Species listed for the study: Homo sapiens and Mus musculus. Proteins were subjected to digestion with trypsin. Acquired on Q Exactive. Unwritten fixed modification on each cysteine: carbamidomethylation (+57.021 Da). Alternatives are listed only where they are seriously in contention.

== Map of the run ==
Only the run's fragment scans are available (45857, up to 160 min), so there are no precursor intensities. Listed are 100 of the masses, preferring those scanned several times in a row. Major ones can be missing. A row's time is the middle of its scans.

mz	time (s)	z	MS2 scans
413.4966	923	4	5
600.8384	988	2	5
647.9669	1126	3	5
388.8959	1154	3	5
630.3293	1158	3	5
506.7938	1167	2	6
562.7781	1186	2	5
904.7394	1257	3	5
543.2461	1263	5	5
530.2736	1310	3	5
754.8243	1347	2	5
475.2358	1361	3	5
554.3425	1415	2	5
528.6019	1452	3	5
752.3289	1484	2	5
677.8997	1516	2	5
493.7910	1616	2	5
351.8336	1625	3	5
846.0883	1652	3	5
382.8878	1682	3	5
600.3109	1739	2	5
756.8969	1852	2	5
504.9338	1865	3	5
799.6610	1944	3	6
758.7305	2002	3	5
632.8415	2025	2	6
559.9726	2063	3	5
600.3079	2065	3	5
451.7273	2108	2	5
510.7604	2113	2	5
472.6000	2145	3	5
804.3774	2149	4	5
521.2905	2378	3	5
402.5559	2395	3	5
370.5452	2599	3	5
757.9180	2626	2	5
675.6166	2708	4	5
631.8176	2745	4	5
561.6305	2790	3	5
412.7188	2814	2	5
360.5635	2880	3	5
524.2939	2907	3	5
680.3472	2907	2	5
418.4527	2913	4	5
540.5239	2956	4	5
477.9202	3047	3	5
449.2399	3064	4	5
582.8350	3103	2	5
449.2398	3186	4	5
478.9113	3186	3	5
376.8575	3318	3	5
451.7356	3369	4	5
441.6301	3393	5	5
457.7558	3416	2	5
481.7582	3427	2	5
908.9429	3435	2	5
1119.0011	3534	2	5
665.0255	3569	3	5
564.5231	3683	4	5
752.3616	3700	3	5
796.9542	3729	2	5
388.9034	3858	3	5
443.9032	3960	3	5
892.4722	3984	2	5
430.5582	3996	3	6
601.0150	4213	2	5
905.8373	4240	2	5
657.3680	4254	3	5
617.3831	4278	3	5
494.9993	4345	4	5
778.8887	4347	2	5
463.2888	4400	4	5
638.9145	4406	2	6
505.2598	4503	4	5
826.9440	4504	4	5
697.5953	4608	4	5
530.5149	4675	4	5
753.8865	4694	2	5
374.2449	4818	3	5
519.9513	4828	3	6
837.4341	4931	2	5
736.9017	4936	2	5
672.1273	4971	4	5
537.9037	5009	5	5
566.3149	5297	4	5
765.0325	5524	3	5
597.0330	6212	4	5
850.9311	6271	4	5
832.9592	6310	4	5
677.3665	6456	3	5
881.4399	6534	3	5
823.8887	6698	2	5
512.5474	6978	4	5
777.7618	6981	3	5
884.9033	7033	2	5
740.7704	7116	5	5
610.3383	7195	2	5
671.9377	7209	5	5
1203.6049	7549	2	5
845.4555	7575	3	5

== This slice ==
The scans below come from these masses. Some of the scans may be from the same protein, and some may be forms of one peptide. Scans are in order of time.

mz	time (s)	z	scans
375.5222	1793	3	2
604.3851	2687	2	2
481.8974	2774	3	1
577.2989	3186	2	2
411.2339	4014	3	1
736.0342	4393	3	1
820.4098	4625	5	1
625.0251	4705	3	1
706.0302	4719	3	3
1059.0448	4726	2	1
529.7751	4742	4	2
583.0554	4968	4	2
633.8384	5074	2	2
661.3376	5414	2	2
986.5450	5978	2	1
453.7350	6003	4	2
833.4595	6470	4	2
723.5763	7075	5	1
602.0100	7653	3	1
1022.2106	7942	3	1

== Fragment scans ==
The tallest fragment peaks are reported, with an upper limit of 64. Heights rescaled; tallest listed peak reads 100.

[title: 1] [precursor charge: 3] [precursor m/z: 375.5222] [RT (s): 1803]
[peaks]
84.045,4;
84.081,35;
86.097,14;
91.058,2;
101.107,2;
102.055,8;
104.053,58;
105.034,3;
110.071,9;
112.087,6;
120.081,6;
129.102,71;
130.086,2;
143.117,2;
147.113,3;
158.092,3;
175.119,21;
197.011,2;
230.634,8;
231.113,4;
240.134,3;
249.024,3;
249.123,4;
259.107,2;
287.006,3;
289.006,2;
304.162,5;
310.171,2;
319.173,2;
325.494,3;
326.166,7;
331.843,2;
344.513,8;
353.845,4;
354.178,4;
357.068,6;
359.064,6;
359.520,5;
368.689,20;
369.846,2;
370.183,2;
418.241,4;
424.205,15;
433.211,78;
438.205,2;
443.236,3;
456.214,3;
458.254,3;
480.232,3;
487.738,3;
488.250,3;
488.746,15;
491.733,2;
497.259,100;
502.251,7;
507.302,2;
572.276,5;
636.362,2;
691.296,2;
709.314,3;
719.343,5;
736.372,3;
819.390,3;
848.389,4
ID: MKEFERER
Probability: 0.99
Not ruled out: n/a
Explained peaks: 84.045 (imm. E-H2O), 84.081 (imm. K-NH3), 101.107 (imm. K), 102.055 (imm. E), 104.053 (imm. M), 112.087 (imm. R-NH3), 120.081 (imm. F), 158.092 (y1-NH3), 175.119 (y1), 230.634 (y3²⁺), 304.162 (y2), 331.843 (y7³⁺), 368.689 (y5²⁺), 369.846 (precursor-NH3³⁺), 370.183 (precursor-NH3³⁺ iso1), 424.205 (y6-H2O²⁺), 433.211 (y6²⁺), 443.236 (y3-NH3), 488.250 (y7-H2O²⁺), 488.746 (y7-NH3²⁺), 497.259 (y7²⁺), 572.276 (y4-NH3), 719.343 (y5-NH3), 736.372 (y5), 848.389 (y6-NH3)

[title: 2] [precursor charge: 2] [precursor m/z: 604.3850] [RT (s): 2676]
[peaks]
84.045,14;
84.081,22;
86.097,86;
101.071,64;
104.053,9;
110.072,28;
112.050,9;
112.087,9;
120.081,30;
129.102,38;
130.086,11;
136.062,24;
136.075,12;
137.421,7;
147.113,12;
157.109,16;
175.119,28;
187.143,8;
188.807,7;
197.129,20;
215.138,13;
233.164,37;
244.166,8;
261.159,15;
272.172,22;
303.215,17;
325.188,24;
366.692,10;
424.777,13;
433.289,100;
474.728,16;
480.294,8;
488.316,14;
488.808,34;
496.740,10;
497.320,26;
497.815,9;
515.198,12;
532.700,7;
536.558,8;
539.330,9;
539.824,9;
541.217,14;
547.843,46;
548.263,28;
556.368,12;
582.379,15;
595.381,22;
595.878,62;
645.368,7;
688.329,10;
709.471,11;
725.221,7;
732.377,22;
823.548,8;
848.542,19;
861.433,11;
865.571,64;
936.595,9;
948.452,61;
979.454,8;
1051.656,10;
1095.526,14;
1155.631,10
ID: ITQPVLKRPR
Probability: 0.99
Not ruled out: n/a
Explained peaks: 84.045 (imm. Q-NH3), 84.081 (imm. K-NH3), 86.097 (imm. L/I), 101.071 (imm. Q), 112.087 (imm. R-NH3), 157.109 (y1-H2O), 175.119 (y1), 187.143 (a2), 197.129 (b2-H2O), 215.138 (b2), 272.172 (y2), 325.188 (b3-H2O), 424.777 (y7-NH3²⁺), 433.289 (y7²⁺), 488.808 (y8-NH3²⁺), 497.320 (y8²⁺), 539.330 (y9-NH3²⁺), 547.843 (y9²⁺), 556.368 (y4), 595.381 (precursor-H2O²⁺), 595.878 (precursor-NH3²⁺), 848.542 (y7-NH3), 865.571 (y7), 936.595 (b8)

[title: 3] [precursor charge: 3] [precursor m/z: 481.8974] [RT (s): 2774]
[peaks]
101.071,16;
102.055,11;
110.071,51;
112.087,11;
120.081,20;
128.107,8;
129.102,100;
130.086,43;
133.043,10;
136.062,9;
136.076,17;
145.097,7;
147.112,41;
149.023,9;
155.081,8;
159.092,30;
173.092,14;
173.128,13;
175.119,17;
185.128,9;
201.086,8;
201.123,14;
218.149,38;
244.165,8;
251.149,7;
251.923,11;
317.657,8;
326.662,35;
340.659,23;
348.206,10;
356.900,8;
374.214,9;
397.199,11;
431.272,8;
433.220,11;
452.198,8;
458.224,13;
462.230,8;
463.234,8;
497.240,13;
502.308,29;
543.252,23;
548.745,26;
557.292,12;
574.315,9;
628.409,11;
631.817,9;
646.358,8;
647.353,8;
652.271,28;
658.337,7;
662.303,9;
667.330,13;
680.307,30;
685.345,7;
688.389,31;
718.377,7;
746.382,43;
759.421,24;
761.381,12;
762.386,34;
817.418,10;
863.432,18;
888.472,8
ID: no confident match
Part of the spectrum fits: KAEEVQAWAQRK, 3+, precursor 481.93. Ions: 147.112 (y1), 431.272 (y3), 458.224 (b4), 502.308 (y4), 557.292 (b5), 688.389 (y5), 759.421 (y6)

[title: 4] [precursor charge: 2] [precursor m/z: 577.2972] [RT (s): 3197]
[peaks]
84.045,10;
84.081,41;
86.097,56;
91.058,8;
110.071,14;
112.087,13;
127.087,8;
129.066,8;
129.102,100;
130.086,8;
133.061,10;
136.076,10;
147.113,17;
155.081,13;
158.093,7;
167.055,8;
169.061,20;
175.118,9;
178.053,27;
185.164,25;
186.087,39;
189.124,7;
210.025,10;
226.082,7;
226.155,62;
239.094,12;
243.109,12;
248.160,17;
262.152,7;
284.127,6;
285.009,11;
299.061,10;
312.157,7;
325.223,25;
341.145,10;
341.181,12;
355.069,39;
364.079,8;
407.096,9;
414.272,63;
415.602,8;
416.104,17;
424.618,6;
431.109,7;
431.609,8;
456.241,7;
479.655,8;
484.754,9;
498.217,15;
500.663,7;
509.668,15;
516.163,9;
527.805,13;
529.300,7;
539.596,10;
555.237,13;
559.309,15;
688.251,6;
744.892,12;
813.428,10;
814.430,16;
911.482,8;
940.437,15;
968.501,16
ID: GQGPGEVDPKVA
Probability: 0.99
Not ruled out: n/a
Explained peaks: 84.045 (imm. E-H2O), 84.081 (imm. K-NH3), 158.093 (a2), 169.061 (b2-NH3), 186.087 (b2), 189.124 (y2), 226.082 (b3-NH3), 243.109 (b3), 312.157 (int. VDP), 325.223 (int. PKV), 341.145 (int. GPGE), 341.181 (int. DPK), 414.272 (y4), 456.241 (y9²⁺), 484.754 (y10²⁺), 498.217 (int. PGEVD), 529.300 (y5), 814.430 (y8), 911.482 (y9), 968.501 (y10)

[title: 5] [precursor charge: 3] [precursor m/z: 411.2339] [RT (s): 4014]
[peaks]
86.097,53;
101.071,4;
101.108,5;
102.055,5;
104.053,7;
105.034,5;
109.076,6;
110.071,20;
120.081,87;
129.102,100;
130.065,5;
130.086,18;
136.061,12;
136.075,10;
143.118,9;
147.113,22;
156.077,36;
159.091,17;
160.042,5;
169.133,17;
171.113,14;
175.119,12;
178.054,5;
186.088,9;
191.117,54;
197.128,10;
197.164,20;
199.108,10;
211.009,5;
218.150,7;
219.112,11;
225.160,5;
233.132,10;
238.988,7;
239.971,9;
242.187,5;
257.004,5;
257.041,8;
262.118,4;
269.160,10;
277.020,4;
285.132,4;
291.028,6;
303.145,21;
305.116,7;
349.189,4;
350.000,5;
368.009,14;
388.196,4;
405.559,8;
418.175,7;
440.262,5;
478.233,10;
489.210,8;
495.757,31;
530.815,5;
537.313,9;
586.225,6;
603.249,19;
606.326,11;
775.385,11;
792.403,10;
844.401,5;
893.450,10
ID: KIPTWKEMAK
Probability: 0.99
Not ruled out: n/a
Explained peaks: 86.097 (imm. L/I), 101.108 (a1), 102.055 (imm. E), 104.053 (imm. M), 129.102 (y1-H2O), 130.086 (y1-NH3), 147.113 (y1), 159.091 (imm. W), 218.150 (y2), 225.160 (b2-NH3), 242.187 (b2), 349.189 (y3), 388.196 (y6-NH3²⁺), 405.559 (precursor-NH3³⁺), 478.233 (y4), 495.757 (y8²⁺), 606.326 (y5), 775.385 (y6-NH3), 792.403 (y6), 893.450 (y7)

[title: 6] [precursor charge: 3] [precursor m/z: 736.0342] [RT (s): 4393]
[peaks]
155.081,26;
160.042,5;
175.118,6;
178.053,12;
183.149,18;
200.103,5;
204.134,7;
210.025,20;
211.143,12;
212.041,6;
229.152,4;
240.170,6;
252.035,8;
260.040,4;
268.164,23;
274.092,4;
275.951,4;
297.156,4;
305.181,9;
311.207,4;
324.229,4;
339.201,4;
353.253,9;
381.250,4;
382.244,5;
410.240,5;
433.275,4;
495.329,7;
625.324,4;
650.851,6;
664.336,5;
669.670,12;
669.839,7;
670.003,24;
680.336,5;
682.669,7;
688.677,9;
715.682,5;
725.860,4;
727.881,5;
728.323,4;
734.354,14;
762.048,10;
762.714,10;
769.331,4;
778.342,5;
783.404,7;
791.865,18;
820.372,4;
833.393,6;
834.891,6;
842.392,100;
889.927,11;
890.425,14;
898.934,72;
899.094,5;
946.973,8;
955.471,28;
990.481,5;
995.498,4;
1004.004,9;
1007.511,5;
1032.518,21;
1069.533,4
ID: AAGPLLTDECRTLQSCKTGK
Probability: 0.99
Not ruled out: n/a
Explained peaks: 155.081 (int. GP), 183.149 (int. PL-CO), 200.103 (b3), 204.134 (y2), 211.143 (int. PL), 268.164 (int. GPL), 297.156 (b4), 305.181 (y3), 324.229 (int. PLL), 339.201 (int. AGPL), 381.250 (int. GPLL), 382.244 (a5), 410.240 (b5), 433.275 (y4), 669.670 (y17³⁺), 669.839 (y11²⁺), 670.003 (y17³⁺ iso1), 680.336 (y6), 688.677 (y18³⁺), 734.354 (y12²⁺), 791.865 (y13²⁺), 833.393 (y14-H2O²⁺), 842.392 (y14²⁺), 889.927 (y15-H2O²⁺), 890.425 (y15-NH3²⁺), 898.934 (y15²⁺), 946.973 (y16-NH3²⁺), 955.471 (y16²⁺), 995.498 (y17-NH3²⁺), 1004.004 (y17²⁺), 1032.518 (y18²⁺)

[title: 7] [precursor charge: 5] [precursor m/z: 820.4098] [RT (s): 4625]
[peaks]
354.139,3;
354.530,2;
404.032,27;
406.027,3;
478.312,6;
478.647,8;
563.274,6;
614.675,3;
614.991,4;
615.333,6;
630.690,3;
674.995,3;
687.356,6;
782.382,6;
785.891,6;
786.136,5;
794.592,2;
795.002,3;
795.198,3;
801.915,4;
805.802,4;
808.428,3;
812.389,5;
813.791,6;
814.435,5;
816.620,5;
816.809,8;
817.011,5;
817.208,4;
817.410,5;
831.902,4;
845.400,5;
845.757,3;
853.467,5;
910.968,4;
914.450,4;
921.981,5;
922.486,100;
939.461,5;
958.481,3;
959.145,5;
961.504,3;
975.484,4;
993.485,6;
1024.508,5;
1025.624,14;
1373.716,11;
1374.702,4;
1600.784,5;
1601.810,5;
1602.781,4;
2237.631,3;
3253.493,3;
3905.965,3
ID: KSEHLSVRPQTALEEN[+0.9840]ETQKEVPQDQHLEAPADQSK
Probability: 0.30
Not ruled out: n/a
Explained peaks: 782.382 (y14²⁺), 816.809 (precursor-H2O⁵⁺), 817.011 (precursor-NH3⁵⁺), 817.208 (precursor-NH3⁵⁺ iso1), 817.410 (precursor-NH3⁵⁺ iso2), 831.902 (y15²⁺), 845.400 (y8), 845.757 (b22³⁺), 910.968 (b16²⁺), 958.481 (y9), 959.145 (b25³⁺), 975.484 (b17²⁺), 1024.508 (y18²⁺)

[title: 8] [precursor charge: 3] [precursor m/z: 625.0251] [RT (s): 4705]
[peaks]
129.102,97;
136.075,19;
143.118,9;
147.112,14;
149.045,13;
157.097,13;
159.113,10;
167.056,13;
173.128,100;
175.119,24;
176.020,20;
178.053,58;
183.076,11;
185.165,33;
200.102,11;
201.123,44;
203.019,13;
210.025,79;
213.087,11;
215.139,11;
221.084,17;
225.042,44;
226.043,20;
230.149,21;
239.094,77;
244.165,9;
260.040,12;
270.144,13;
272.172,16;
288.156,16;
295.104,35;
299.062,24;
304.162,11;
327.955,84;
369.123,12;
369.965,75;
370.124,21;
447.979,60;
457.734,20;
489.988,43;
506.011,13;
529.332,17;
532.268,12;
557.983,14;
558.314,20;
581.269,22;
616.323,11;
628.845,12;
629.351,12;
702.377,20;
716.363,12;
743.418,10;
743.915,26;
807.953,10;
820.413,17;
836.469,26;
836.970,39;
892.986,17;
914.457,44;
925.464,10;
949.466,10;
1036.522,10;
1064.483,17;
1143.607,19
ID: SISVTKITKPDGIVEER isolated at M+1
Probability: 0.90
Not ruled out: n/a
Explained peaks: 173.128 (a2), 175.119 (y1), 201.123 (b2), 270.144 (b3-H2O), 288.156 (b3), 304.162 (y2), 457.734 (y8²⁺), 532.268 (y4), 557.983 (y15³⁺), 558.314 (y15³⁺ iso1), 628.845 (y11²⁺), 629.351 (y11²⁺ iso1), 702.377 (y6), 743.418 (y13²⁺), 743.915 (y13²⁺ iso1), 836.469 (y15²⁺), 836.970 (y15²⁺ iso1), 914.457 (y8), 1143.607 (y10)

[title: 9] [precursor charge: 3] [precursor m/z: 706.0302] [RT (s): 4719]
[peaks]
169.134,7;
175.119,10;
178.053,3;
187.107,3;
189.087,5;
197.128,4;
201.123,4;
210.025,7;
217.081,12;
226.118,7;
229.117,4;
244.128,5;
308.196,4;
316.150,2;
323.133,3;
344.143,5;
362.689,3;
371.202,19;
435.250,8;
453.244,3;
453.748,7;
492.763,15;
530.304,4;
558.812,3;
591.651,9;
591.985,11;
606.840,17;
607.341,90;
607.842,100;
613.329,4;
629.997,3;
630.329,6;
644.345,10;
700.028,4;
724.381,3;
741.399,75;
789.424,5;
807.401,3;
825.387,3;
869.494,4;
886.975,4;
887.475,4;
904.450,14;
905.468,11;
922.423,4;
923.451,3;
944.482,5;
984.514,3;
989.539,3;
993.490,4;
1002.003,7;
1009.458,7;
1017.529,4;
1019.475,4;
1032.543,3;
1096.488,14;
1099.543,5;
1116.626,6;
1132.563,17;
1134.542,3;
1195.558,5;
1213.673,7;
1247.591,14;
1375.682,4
ID: IDDLRYQIDDKPNNQIR
Probability: 0.99
Not ruled out: n/a
Explained peaks: 175.119 (y1), 201.123 (a2), 229.117 (b2), 316.150 (a3), 344.143 (b3), 362.689 (y6-NH3²⁺), 371.202 (y6²⁺), 435.250 (y7²⁺), 492.763 (y8²⁺), 530.304 (y4), 591.651 (y14³⁺), 591.985 (y14³⁺ iso1), 613.329 (b5), 629.997 (y15³⁺), 630.329 (y15³⁺ iso1), 644.345 (y5), 700.028 (precursor-H2O³⁺), 741.399 (y6), 869.494 (y7), 886.975 (y14²⁺), 887.475 (y14²⁺ iso1), 904.450 (b7), 944.482 (y15²⁺), 984.514 (y8), 989.539 (a8), 993.490 (y16-NH3²⁺), 1002.003 (y16²⁺), 1017.529 (b8), 1099.543 (y9), 1132.563 (b9), 1247.591 (b10), 1375.682 (b11)

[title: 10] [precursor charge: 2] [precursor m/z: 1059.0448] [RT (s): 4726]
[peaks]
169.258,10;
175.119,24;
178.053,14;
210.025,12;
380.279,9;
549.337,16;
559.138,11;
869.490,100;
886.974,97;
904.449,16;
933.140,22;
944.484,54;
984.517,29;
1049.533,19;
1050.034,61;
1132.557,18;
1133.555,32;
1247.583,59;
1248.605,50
ID: IDDLRYQIDDKPNNQIR isolated at M+1
Probability: 0.90
Not ruled out: n/a
Explained peaks: 175.119 (y1), 869.490 (y7), 886.974 (y14²⁺), 904.449 (b7), 944.484 (y15²⁺), 984.517 (y8), 1049.533 (precursor-H2O²⁺), 1050.034 (precursor-NH3²⁺), 1132.557 (b9), 1133.555 (b9 iso1), 1247.583 (b10)

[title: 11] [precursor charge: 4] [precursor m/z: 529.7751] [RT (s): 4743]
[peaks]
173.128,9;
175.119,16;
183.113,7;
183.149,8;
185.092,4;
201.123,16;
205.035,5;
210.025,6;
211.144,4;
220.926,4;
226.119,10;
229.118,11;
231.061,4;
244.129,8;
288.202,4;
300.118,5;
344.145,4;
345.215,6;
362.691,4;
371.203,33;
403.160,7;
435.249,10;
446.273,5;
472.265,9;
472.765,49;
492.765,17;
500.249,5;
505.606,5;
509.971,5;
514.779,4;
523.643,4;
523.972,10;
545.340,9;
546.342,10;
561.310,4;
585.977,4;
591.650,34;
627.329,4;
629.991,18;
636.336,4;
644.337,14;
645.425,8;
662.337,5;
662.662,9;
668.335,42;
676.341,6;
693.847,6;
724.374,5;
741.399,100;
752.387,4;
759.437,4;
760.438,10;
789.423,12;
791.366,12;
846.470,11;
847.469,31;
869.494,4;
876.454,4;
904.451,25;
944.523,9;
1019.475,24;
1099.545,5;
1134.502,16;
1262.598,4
The same neutral mass as scan 9, at another charge and at about the same time. Recurring here: scan 9's y6, y6²⁺, y7, y7²⁺, y8²⁺, y9, y14³⁺ and y15³⁺.
ID: IDDLRYQIDDKPNNQIR
Probability: 0.99
Not ruled out: n/a
Explained peaks: 175.119 (y1), 201.123 (a2), 229.118 (b2), 231.061 (int. DD), 244.129 (int. DK), 288.202 (y2), 344.145 (b3), 362.691 (y6-NH3²⁺), 371.203 (y6²⁺), 435.249 (y7²⁺), 492.765 (y8²⁺), 500.249 (int. DDLR), 561.310 (int. LRYQ), 591.650 (y14³⁺), 629.991 (y15³⁺), 662.337 (y11-NH3²⁺), 668.335 (y16³⁺), 724.374 (y6-NH3), 741.399 (y6), 869.494 (y7), 876.454 (a7), 904.451 (b7), 1099.545 (y9)
Probably mixed in: LPSDVVTAVR, 2+, precursor 528.81. Ions: 211.144 (b2), 446.273 (y4), 545.340 (y5), 759.437 (y7), 846.470 (y8)

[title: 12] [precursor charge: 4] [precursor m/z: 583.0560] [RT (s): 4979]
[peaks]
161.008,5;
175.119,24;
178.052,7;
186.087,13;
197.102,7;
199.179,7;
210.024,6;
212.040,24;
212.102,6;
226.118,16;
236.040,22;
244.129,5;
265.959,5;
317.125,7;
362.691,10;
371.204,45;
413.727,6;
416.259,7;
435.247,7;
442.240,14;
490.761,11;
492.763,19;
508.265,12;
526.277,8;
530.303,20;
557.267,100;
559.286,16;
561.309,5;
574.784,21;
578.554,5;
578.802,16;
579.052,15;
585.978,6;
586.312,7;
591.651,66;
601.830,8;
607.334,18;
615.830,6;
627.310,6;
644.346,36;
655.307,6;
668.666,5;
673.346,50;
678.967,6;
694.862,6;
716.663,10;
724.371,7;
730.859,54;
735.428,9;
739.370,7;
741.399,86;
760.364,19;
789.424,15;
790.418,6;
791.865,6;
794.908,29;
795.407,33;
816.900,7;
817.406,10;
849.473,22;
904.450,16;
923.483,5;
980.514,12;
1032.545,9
Against scan 11, this peptide measures about 213.12 Da heavier. Shared peaks include scan 11's y1, y6, y6²⁺, y7²⁺, y8²⁺ and y14³⁺. Moved by the same mass: that scan's b2 to 442.240 (b4 here), b3 to 557.267 (b5 here).
ID: GRIDDLRYQIDDKPNNQIR
Probability: 0.99
Not ruled out: n/a
Explained peaks: 175.119 (y1), 197.102 (b2-NH3), 212.102 (int. PN), 244.129 (int. DK), 362.691 (y6-NH3²⁺), 371.204 (y6²⁺), 413.727 (b7²⁺), 416.259 (y3), 435.247 (y7²⁺), 442.240 (b4), 492.763 (y8²⁺), 530.303 (y4), 557.267 (b5), 559.286 (b9²⁺), 561.309 (int. LRYQ), 578.554 (precursor-H2O⁴⁺), 578.802 (precursor-NH3⁴⁺), 579.052 (precursor-NH3⁴⁺ iso1), 591.651 (y14³⁺), 615.830 (b10²⁺), 644.346 (y5), 673.346 (b11²⁺), 724.371 (y6-NH3), 730.859 (b12²⁺), 741.399 (y6), 794.908 (b13²⁺), 795.407 (b13²⁺ iso1)

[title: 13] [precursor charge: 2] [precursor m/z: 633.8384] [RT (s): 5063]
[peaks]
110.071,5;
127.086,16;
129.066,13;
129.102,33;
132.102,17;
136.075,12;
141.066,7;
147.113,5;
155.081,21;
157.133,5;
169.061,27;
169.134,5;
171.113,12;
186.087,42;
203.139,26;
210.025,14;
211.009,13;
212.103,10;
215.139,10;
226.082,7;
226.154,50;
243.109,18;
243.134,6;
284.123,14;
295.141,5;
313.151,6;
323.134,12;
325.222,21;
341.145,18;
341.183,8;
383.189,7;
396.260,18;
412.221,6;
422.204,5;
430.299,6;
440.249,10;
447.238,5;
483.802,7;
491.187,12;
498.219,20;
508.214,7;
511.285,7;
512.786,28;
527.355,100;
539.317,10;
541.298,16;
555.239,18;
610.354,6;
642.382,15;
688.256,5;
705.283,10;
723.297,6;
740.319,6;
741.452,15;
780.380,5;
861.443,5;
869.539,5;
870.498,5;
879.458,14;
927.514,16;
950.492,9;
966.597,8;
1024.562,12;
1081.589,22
Relative to scan 4, the neutral mass is about 113.08 Da heavier. Shared peaks include scan 4's b2 and b3. Moved by the same mass, divided by the ion's charge: that scan's y4 to 527.355 (y5 here), y5 to 642.382 (y6 here), y8 to 927.514 (y9 here), y9 to 1024.562 (y10 here), y9²⁺ to 512.786 (y10²⁺ here).
ID: GQGPGEVDPKVAL
Probability: 0.99
Not ruled out: n/a
Explained peaks: 127.086 (int. GP-CO), 132.102 (y1), 155.081 (int. GP), 169.061 (b2-NH3), 171.113 (int. VA), 186.087 (b2), 203.139 (y2), 212.103 (int. GPG), 226.082 (b3-NH3), 226.154 (int. PK), 243.109 (b3), 284.123 (int. PGE), 323.134 (b4-NH3), 325.222 (int. PKV), 341.145 (int. GPGE), 341.183 (int. DPK), 383.189 (int. PGEV), 396.260 (int. PKVA), 430.299 (y4), 440.249 (int. VDPK), 498.219 (int. PGEVD), 508.214 (b6-H2O), 512.786 (y10²⁺), 527.355 (y5), 541.298 (y11²⁺), 642.382 (y6), 723.297 (b8-NH3), 740.319 (b8), 741.452 (y7), 870.498 (y8), 927.514 (y9), 1024.562 (y10), 1081.589 (y11)

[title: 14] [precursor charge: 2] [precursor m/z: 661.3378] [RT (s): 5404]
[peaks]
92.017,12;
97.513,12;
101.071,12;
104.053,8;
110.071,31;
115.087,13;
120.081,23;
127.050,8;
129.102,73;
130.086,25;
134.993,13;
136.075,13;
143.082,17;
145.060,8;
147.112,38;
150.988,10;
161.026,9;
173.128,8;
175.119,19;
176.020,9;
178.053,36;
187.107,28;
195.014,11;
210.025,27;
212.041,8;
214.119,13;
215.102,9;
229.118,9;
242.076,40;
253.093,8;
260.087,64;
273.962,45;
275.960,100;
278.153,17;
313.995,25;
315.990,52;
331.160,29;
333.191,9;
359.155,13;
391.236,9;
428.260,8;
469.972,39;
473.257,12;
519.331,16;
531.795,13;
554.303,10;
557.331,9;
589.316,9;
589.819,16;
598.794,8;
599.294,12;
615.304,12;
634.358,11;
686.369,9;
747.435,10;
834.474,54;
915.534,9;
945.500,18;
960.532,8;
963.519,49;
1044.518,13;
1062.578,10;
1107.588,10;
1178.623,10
ID: GSDVESLDKLMK
Probability: 0.99
Not ruled out: n/a
Explained peaks: 104.053 (imm. M), 127.050 (b2-H2O), 129.102 (y1-H2O), 130.086 (y1-NH3), 145.060 (b2), 147.112 (y1), 242.076 (b3-H2O), 260.087 (b3), 278.153 (y2), 331.160 (a4), 359.155 (b4), 391.236 (y3), 473.257 (y8-H2O²⁺), 519.331 (y4), 531.795 (y9²⁺), 634.358 (y5), 747.435 (y6), 834.474 (y7), 945.500 (y8-H2O), 963.519 (y8), 1044.518 (b10), 1062.578 (y9)

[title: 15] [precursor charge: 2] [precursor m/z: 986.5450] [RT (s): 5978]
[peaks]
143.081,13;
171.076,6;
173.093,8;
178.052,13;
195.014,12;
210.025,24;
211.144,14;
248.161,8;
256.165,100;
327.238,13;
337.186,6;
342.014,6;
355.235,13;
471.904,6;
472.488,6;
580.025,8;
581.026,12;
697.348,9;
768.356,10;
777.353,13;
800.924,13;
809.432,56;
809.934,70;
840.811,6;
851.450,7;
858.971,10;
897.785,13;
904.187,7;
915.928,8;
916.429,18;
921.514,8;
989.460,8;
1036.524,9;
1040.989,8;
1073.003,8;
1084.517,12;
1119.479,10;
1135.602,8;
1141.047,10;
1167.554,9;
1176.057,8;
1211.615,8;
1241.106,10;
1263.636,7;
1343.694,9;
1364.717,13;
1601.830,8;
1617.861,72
ID: AALVPGVTQVDNKSGFLQK
Probability: 0.90
Not ruled out: n/a
Explained peaks: 143.081 (b2), 256.165 (b3), 327.238 (a4), 355.235 (b4), 800.924 (y15-NH3²⁺), 809.432 (y15²⁺), 809.934 (y15²⁺ iso1), 858.971 (y16²⁺), 921.514 (y8), 1135.602 (y10), 1364.717 (y12), 1617.861 (y15)

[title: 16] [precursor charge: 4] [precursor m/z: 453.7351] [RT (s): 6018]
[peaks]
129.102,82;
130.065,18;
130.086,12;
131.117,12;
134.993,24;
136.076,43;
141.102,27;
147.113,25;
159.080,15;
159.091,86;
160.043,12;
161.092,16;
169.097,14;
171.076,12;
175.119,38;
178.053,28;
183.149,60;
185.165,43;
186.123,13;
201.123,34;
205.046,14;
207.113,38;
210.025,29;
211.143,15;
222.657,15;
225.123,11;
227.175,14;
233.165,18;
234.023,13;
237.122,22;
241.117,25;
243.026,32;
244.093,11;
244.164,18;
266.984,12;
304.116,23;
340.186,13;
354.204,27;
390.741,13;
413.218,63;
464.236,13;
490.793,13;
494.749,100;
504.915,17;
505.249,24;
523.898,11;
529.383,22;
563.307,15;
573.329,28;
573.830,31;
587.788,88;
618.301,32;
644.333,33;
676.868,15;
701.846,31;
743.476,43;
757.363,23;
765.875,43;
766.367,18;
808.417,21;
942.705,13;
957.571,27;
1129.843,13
ID: APIQDIWYHEDRIR
Probability: 0.99
Not ruled out: n/a
Explained peaks: 136.076 (imm. Y), 141.102 (a2), 159.091 (imm. W), 169.097 (b2), 175.119 (y1), 222.657 (y3²⁺), 413.218 (y6²⁺), 494.749 (y7²⁺), 587.788 (y8²⁺), 618.301 (b10-H2O²⁺), 644.333 (y9²⁺), 701.846 (y10²⁺), 757.363 (y11-NH3²⁺), 765.875 (y11²⁺)

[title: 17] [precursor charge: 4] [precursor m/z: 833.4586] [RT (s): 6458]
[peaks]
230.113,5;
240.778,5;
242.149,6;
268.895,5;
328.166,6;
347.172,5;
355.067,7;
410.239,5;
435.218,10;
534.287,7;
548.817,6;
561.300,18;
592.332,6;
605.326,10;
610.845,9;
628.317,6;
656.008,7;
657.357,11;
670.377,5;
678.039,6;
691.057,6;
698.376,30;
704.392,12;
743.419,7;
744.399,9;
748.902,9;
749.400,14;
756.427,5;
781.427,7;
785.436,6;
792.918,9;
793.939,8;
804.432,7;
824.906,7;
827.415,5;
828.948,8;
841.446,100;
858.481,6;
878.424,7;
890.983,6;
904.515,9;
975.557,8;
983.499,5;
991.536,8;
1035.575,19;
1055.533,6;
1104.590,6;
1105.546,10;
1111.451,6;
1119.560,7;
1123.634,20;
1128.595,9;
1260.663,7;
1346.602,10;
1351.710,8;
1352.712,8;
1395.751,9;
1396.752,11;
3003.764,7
ID: AAILETAPKEVPMVVVPPVGAKGNTPATGTTQGK isolated at M+1
Probability: 0.90
Not ruled out: n/a
Explained peaks: 230.113 (int. ATG), 328.166 (int. VPM), 534.287 (y5), 561.300 (y18³⁺), 610.845 (b12²⁺), 670.377 (b7), 744.399 (y16²⁺), 792.918 (y17²⁺), 828.948 (precursor-NH3⁴⁺), 841.446 (y18²⁺), 890.983 (y19²⁺), 1035.575 (b21²⁺), 1123.634 (b11), 1260.663 (y13), 1351.710 (b13), 1352.712 (b13 iso1)

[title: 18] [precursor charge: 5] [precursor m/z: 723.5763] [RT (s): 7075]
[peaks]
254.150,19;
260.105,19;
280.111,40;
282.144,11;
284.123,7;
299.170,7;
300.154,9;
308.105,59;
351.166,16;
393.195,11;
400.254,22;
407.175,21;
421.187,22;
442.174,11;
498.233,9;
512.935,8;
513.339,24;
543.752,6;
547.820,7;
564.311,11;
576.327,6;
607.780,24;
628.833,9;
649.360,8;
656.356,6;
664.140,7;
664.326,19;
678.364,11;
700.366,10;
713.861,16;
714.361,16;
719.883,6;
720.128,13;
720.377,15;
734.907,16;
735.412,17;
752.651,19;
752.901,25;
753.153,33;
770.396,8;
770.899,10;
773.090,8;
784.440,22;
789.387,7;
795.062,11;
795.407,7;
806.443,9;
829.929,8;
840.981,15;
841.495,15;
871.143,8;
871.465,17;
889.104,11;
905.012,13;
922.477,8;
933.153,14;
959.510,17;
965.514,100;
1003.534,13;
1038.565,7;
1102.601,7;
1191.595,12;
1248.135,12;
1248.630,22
ID: EAVCFIPGEGHTLQEHQIVLVEGGRTQDLPGVK
Probability: 0.90
Not ruled out: n/a
Explained peaks: 254.150 (int. PGV), 282.144 (b3-H2O), 284.123 (int. PGE), 300.154 (b3), 400.254 (y4), 407.175 (int. VCF), 421.187 (int. CFI), 442.174 (b4-H2O), 513.339 (y5), 564.311 (y11²⁺), 628.833 (y12²⁺), 649.360 (y18³⁺), 678.364 (y13²⁺), 734.907 (y14²⁺), 735.412 (y14²⁺ iso1), 784.440 (y15²⁺), 806.443 (y22³⁺), 840.981 (y16²⁺), 871.143 (y24³⁺), 905.012 (y17²⁺), 933.153 (y26³⁺), 965.514 (y27³⁺)

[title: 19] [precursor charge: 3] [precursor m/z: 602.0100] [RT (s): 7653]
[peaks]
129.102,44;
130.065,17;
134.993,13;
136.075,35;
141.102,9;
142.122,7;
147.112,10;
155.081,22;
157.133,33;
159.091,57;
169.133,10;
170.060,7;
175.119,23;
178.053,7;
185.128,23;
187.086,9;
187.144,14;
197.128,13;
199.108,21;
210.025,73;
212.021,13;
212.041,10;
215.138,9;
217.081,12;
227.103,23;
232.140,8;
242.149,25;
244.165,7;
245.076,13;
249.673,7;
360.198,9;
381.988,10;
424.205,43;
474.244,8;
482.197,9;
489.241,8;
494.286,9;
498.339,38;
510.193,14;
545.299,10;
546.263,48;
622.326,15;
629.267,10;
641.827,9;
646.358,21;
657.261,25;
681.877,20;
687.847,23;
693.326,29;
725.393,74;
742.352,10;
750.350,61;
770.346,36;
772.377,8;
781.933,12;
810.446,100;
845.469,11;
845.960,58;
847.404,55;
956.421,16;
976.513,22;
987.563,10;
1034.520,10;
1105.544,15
ID: LAGLSAALLRTDSFVGGR
Probability: 0.99
Not ruled out: n/a
Explained peaks: 157.133 (a2), 175.119 (y1), 185.128 (b2), 232.140 (y2), 242.149 (b3), 489.241 (y9-NH3²⁺), 622.326 (y6), 646.358 (y12²⁺), 681.877 (y13²⁺), 725.393 (y14²⁺), 781.933 (y15²⁺), 810.446 (y16²⁺), 845.960 (y17²⁺)
Probably mixed in: DEAGHFLWPGFGENAR, 3+, precursor 601.61. Ions: 245.076 (b2), 360.198 (y3), 510.193 (b5), 546.263 (y5), 657.261 (b6), 693.326 (y6), 750.350 (y7), 770.346 (b7), 847.404 (y8), 956.421 (b8)

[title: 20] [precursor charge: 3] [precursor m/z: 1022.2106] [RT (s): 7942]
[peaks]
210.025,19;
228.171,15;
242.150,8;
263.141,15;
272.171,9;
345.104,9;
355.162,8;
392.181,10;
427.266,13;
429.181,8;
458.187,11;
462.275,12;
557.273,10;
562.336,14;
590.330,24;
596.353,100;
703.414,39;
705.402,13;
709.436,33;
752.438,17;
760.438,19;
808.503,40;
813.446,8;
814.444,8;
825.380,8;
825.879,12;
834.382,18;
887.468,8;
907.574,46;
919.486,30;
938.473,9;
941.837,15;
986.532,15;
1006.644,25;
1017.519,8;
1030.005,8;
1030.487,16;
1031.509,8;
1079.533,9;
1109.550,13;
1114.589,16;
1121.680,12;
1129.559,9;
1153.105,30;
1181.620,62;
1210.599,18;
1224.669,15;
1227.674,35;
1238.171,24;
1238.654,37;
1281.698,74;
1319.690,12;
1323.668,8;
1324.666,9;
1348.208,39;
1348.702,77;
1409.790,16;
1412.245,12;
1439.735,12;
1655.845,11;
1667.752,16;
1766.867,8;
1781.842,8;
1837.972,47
ID: no peptide assigned

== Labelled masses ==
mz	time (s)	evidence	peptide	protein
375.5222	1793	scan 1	MKEFERER	NDUFB7
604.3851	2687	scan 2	ITQPVLKRPR	METTL17
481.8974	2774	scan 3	unassigned	-
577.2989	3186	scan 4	GQGPGEVDPKVA	NDUFB7
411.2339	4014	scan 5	KIPTWKEMAK	MACROD1
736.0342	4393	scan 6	AAGPLLTDECRTLQSCKTGK	MACROD1
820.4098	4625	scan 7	KSEHLSVRPQTALEEN[+0.9840]ETQKEVPQDQHLEAPADQSK (only a guess)	MRPS23, if the peptide is right
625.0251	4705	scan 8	SISVTKITKPDGIVEER isolated at M+1	HAX1
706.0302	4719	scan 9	IDDLRYQIDDKPNNQIR	MRPS30
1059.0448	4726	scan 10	IDDLRYQIDDKPNNQIR isolated at M+1	MRPS30
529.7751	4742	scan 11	IDDLRYQIDDKPNNQIR	MRPS30
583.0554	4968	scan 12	GRIDDLRYQIDDKPNNQIR	MRPS30
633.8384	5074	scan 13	GQGPGEVDPKVAL	NDUFB7
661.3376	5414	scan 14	GSDVESLDKLMK	YME1L1
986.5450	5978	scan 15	AALVPGVTQVDNKSGFLQK	METTL17
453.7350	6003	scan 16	APIQDIWYHEDRIR	MRPS23
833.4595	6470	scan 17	AAILETAPKEVPMVVVPPVGAKGNTPATGTTQGK isolated at M+1	RRBP1
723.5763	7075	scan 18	EAVCFIPGEGHTLQEHQIVLVEGGRTQDLPGVK	MRPS12
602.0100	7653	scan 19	LAGLSAALLRTDSFVGGR	ALDH5A1
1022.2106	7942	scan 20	unassigned	-

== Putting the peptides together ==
- Scans 1, 4 and 13: 3 peptides of NADH dehydrogenase [ubiquinone] 1 beta subcomplex subunit 7 (NDUFB7, P17568). These scans cover residues 99-106 and 125-137 of its 137 residues.
- Scans 2 and 15: 2 peptides of Ribosome assembly protein METTL17, mitochondrial (METTL17, Q9H7H0). These scans cover residues 28-46 and 388-397 of its 456 residues.
- Scans 5 and 6: 2 peptides of ADP-ribose glycohydrolase MACROD1 (MACROD1, Q9BQ69). These scans cover residues 124-133 and 190-209 of its 325 residues.
- Scans 9, 10, 11 and 12: 2 peptides of Large ribosomal subunit protein mL65 (MRPS30, Q9NP92). These scans cover residues 224-242 of its 439 residues.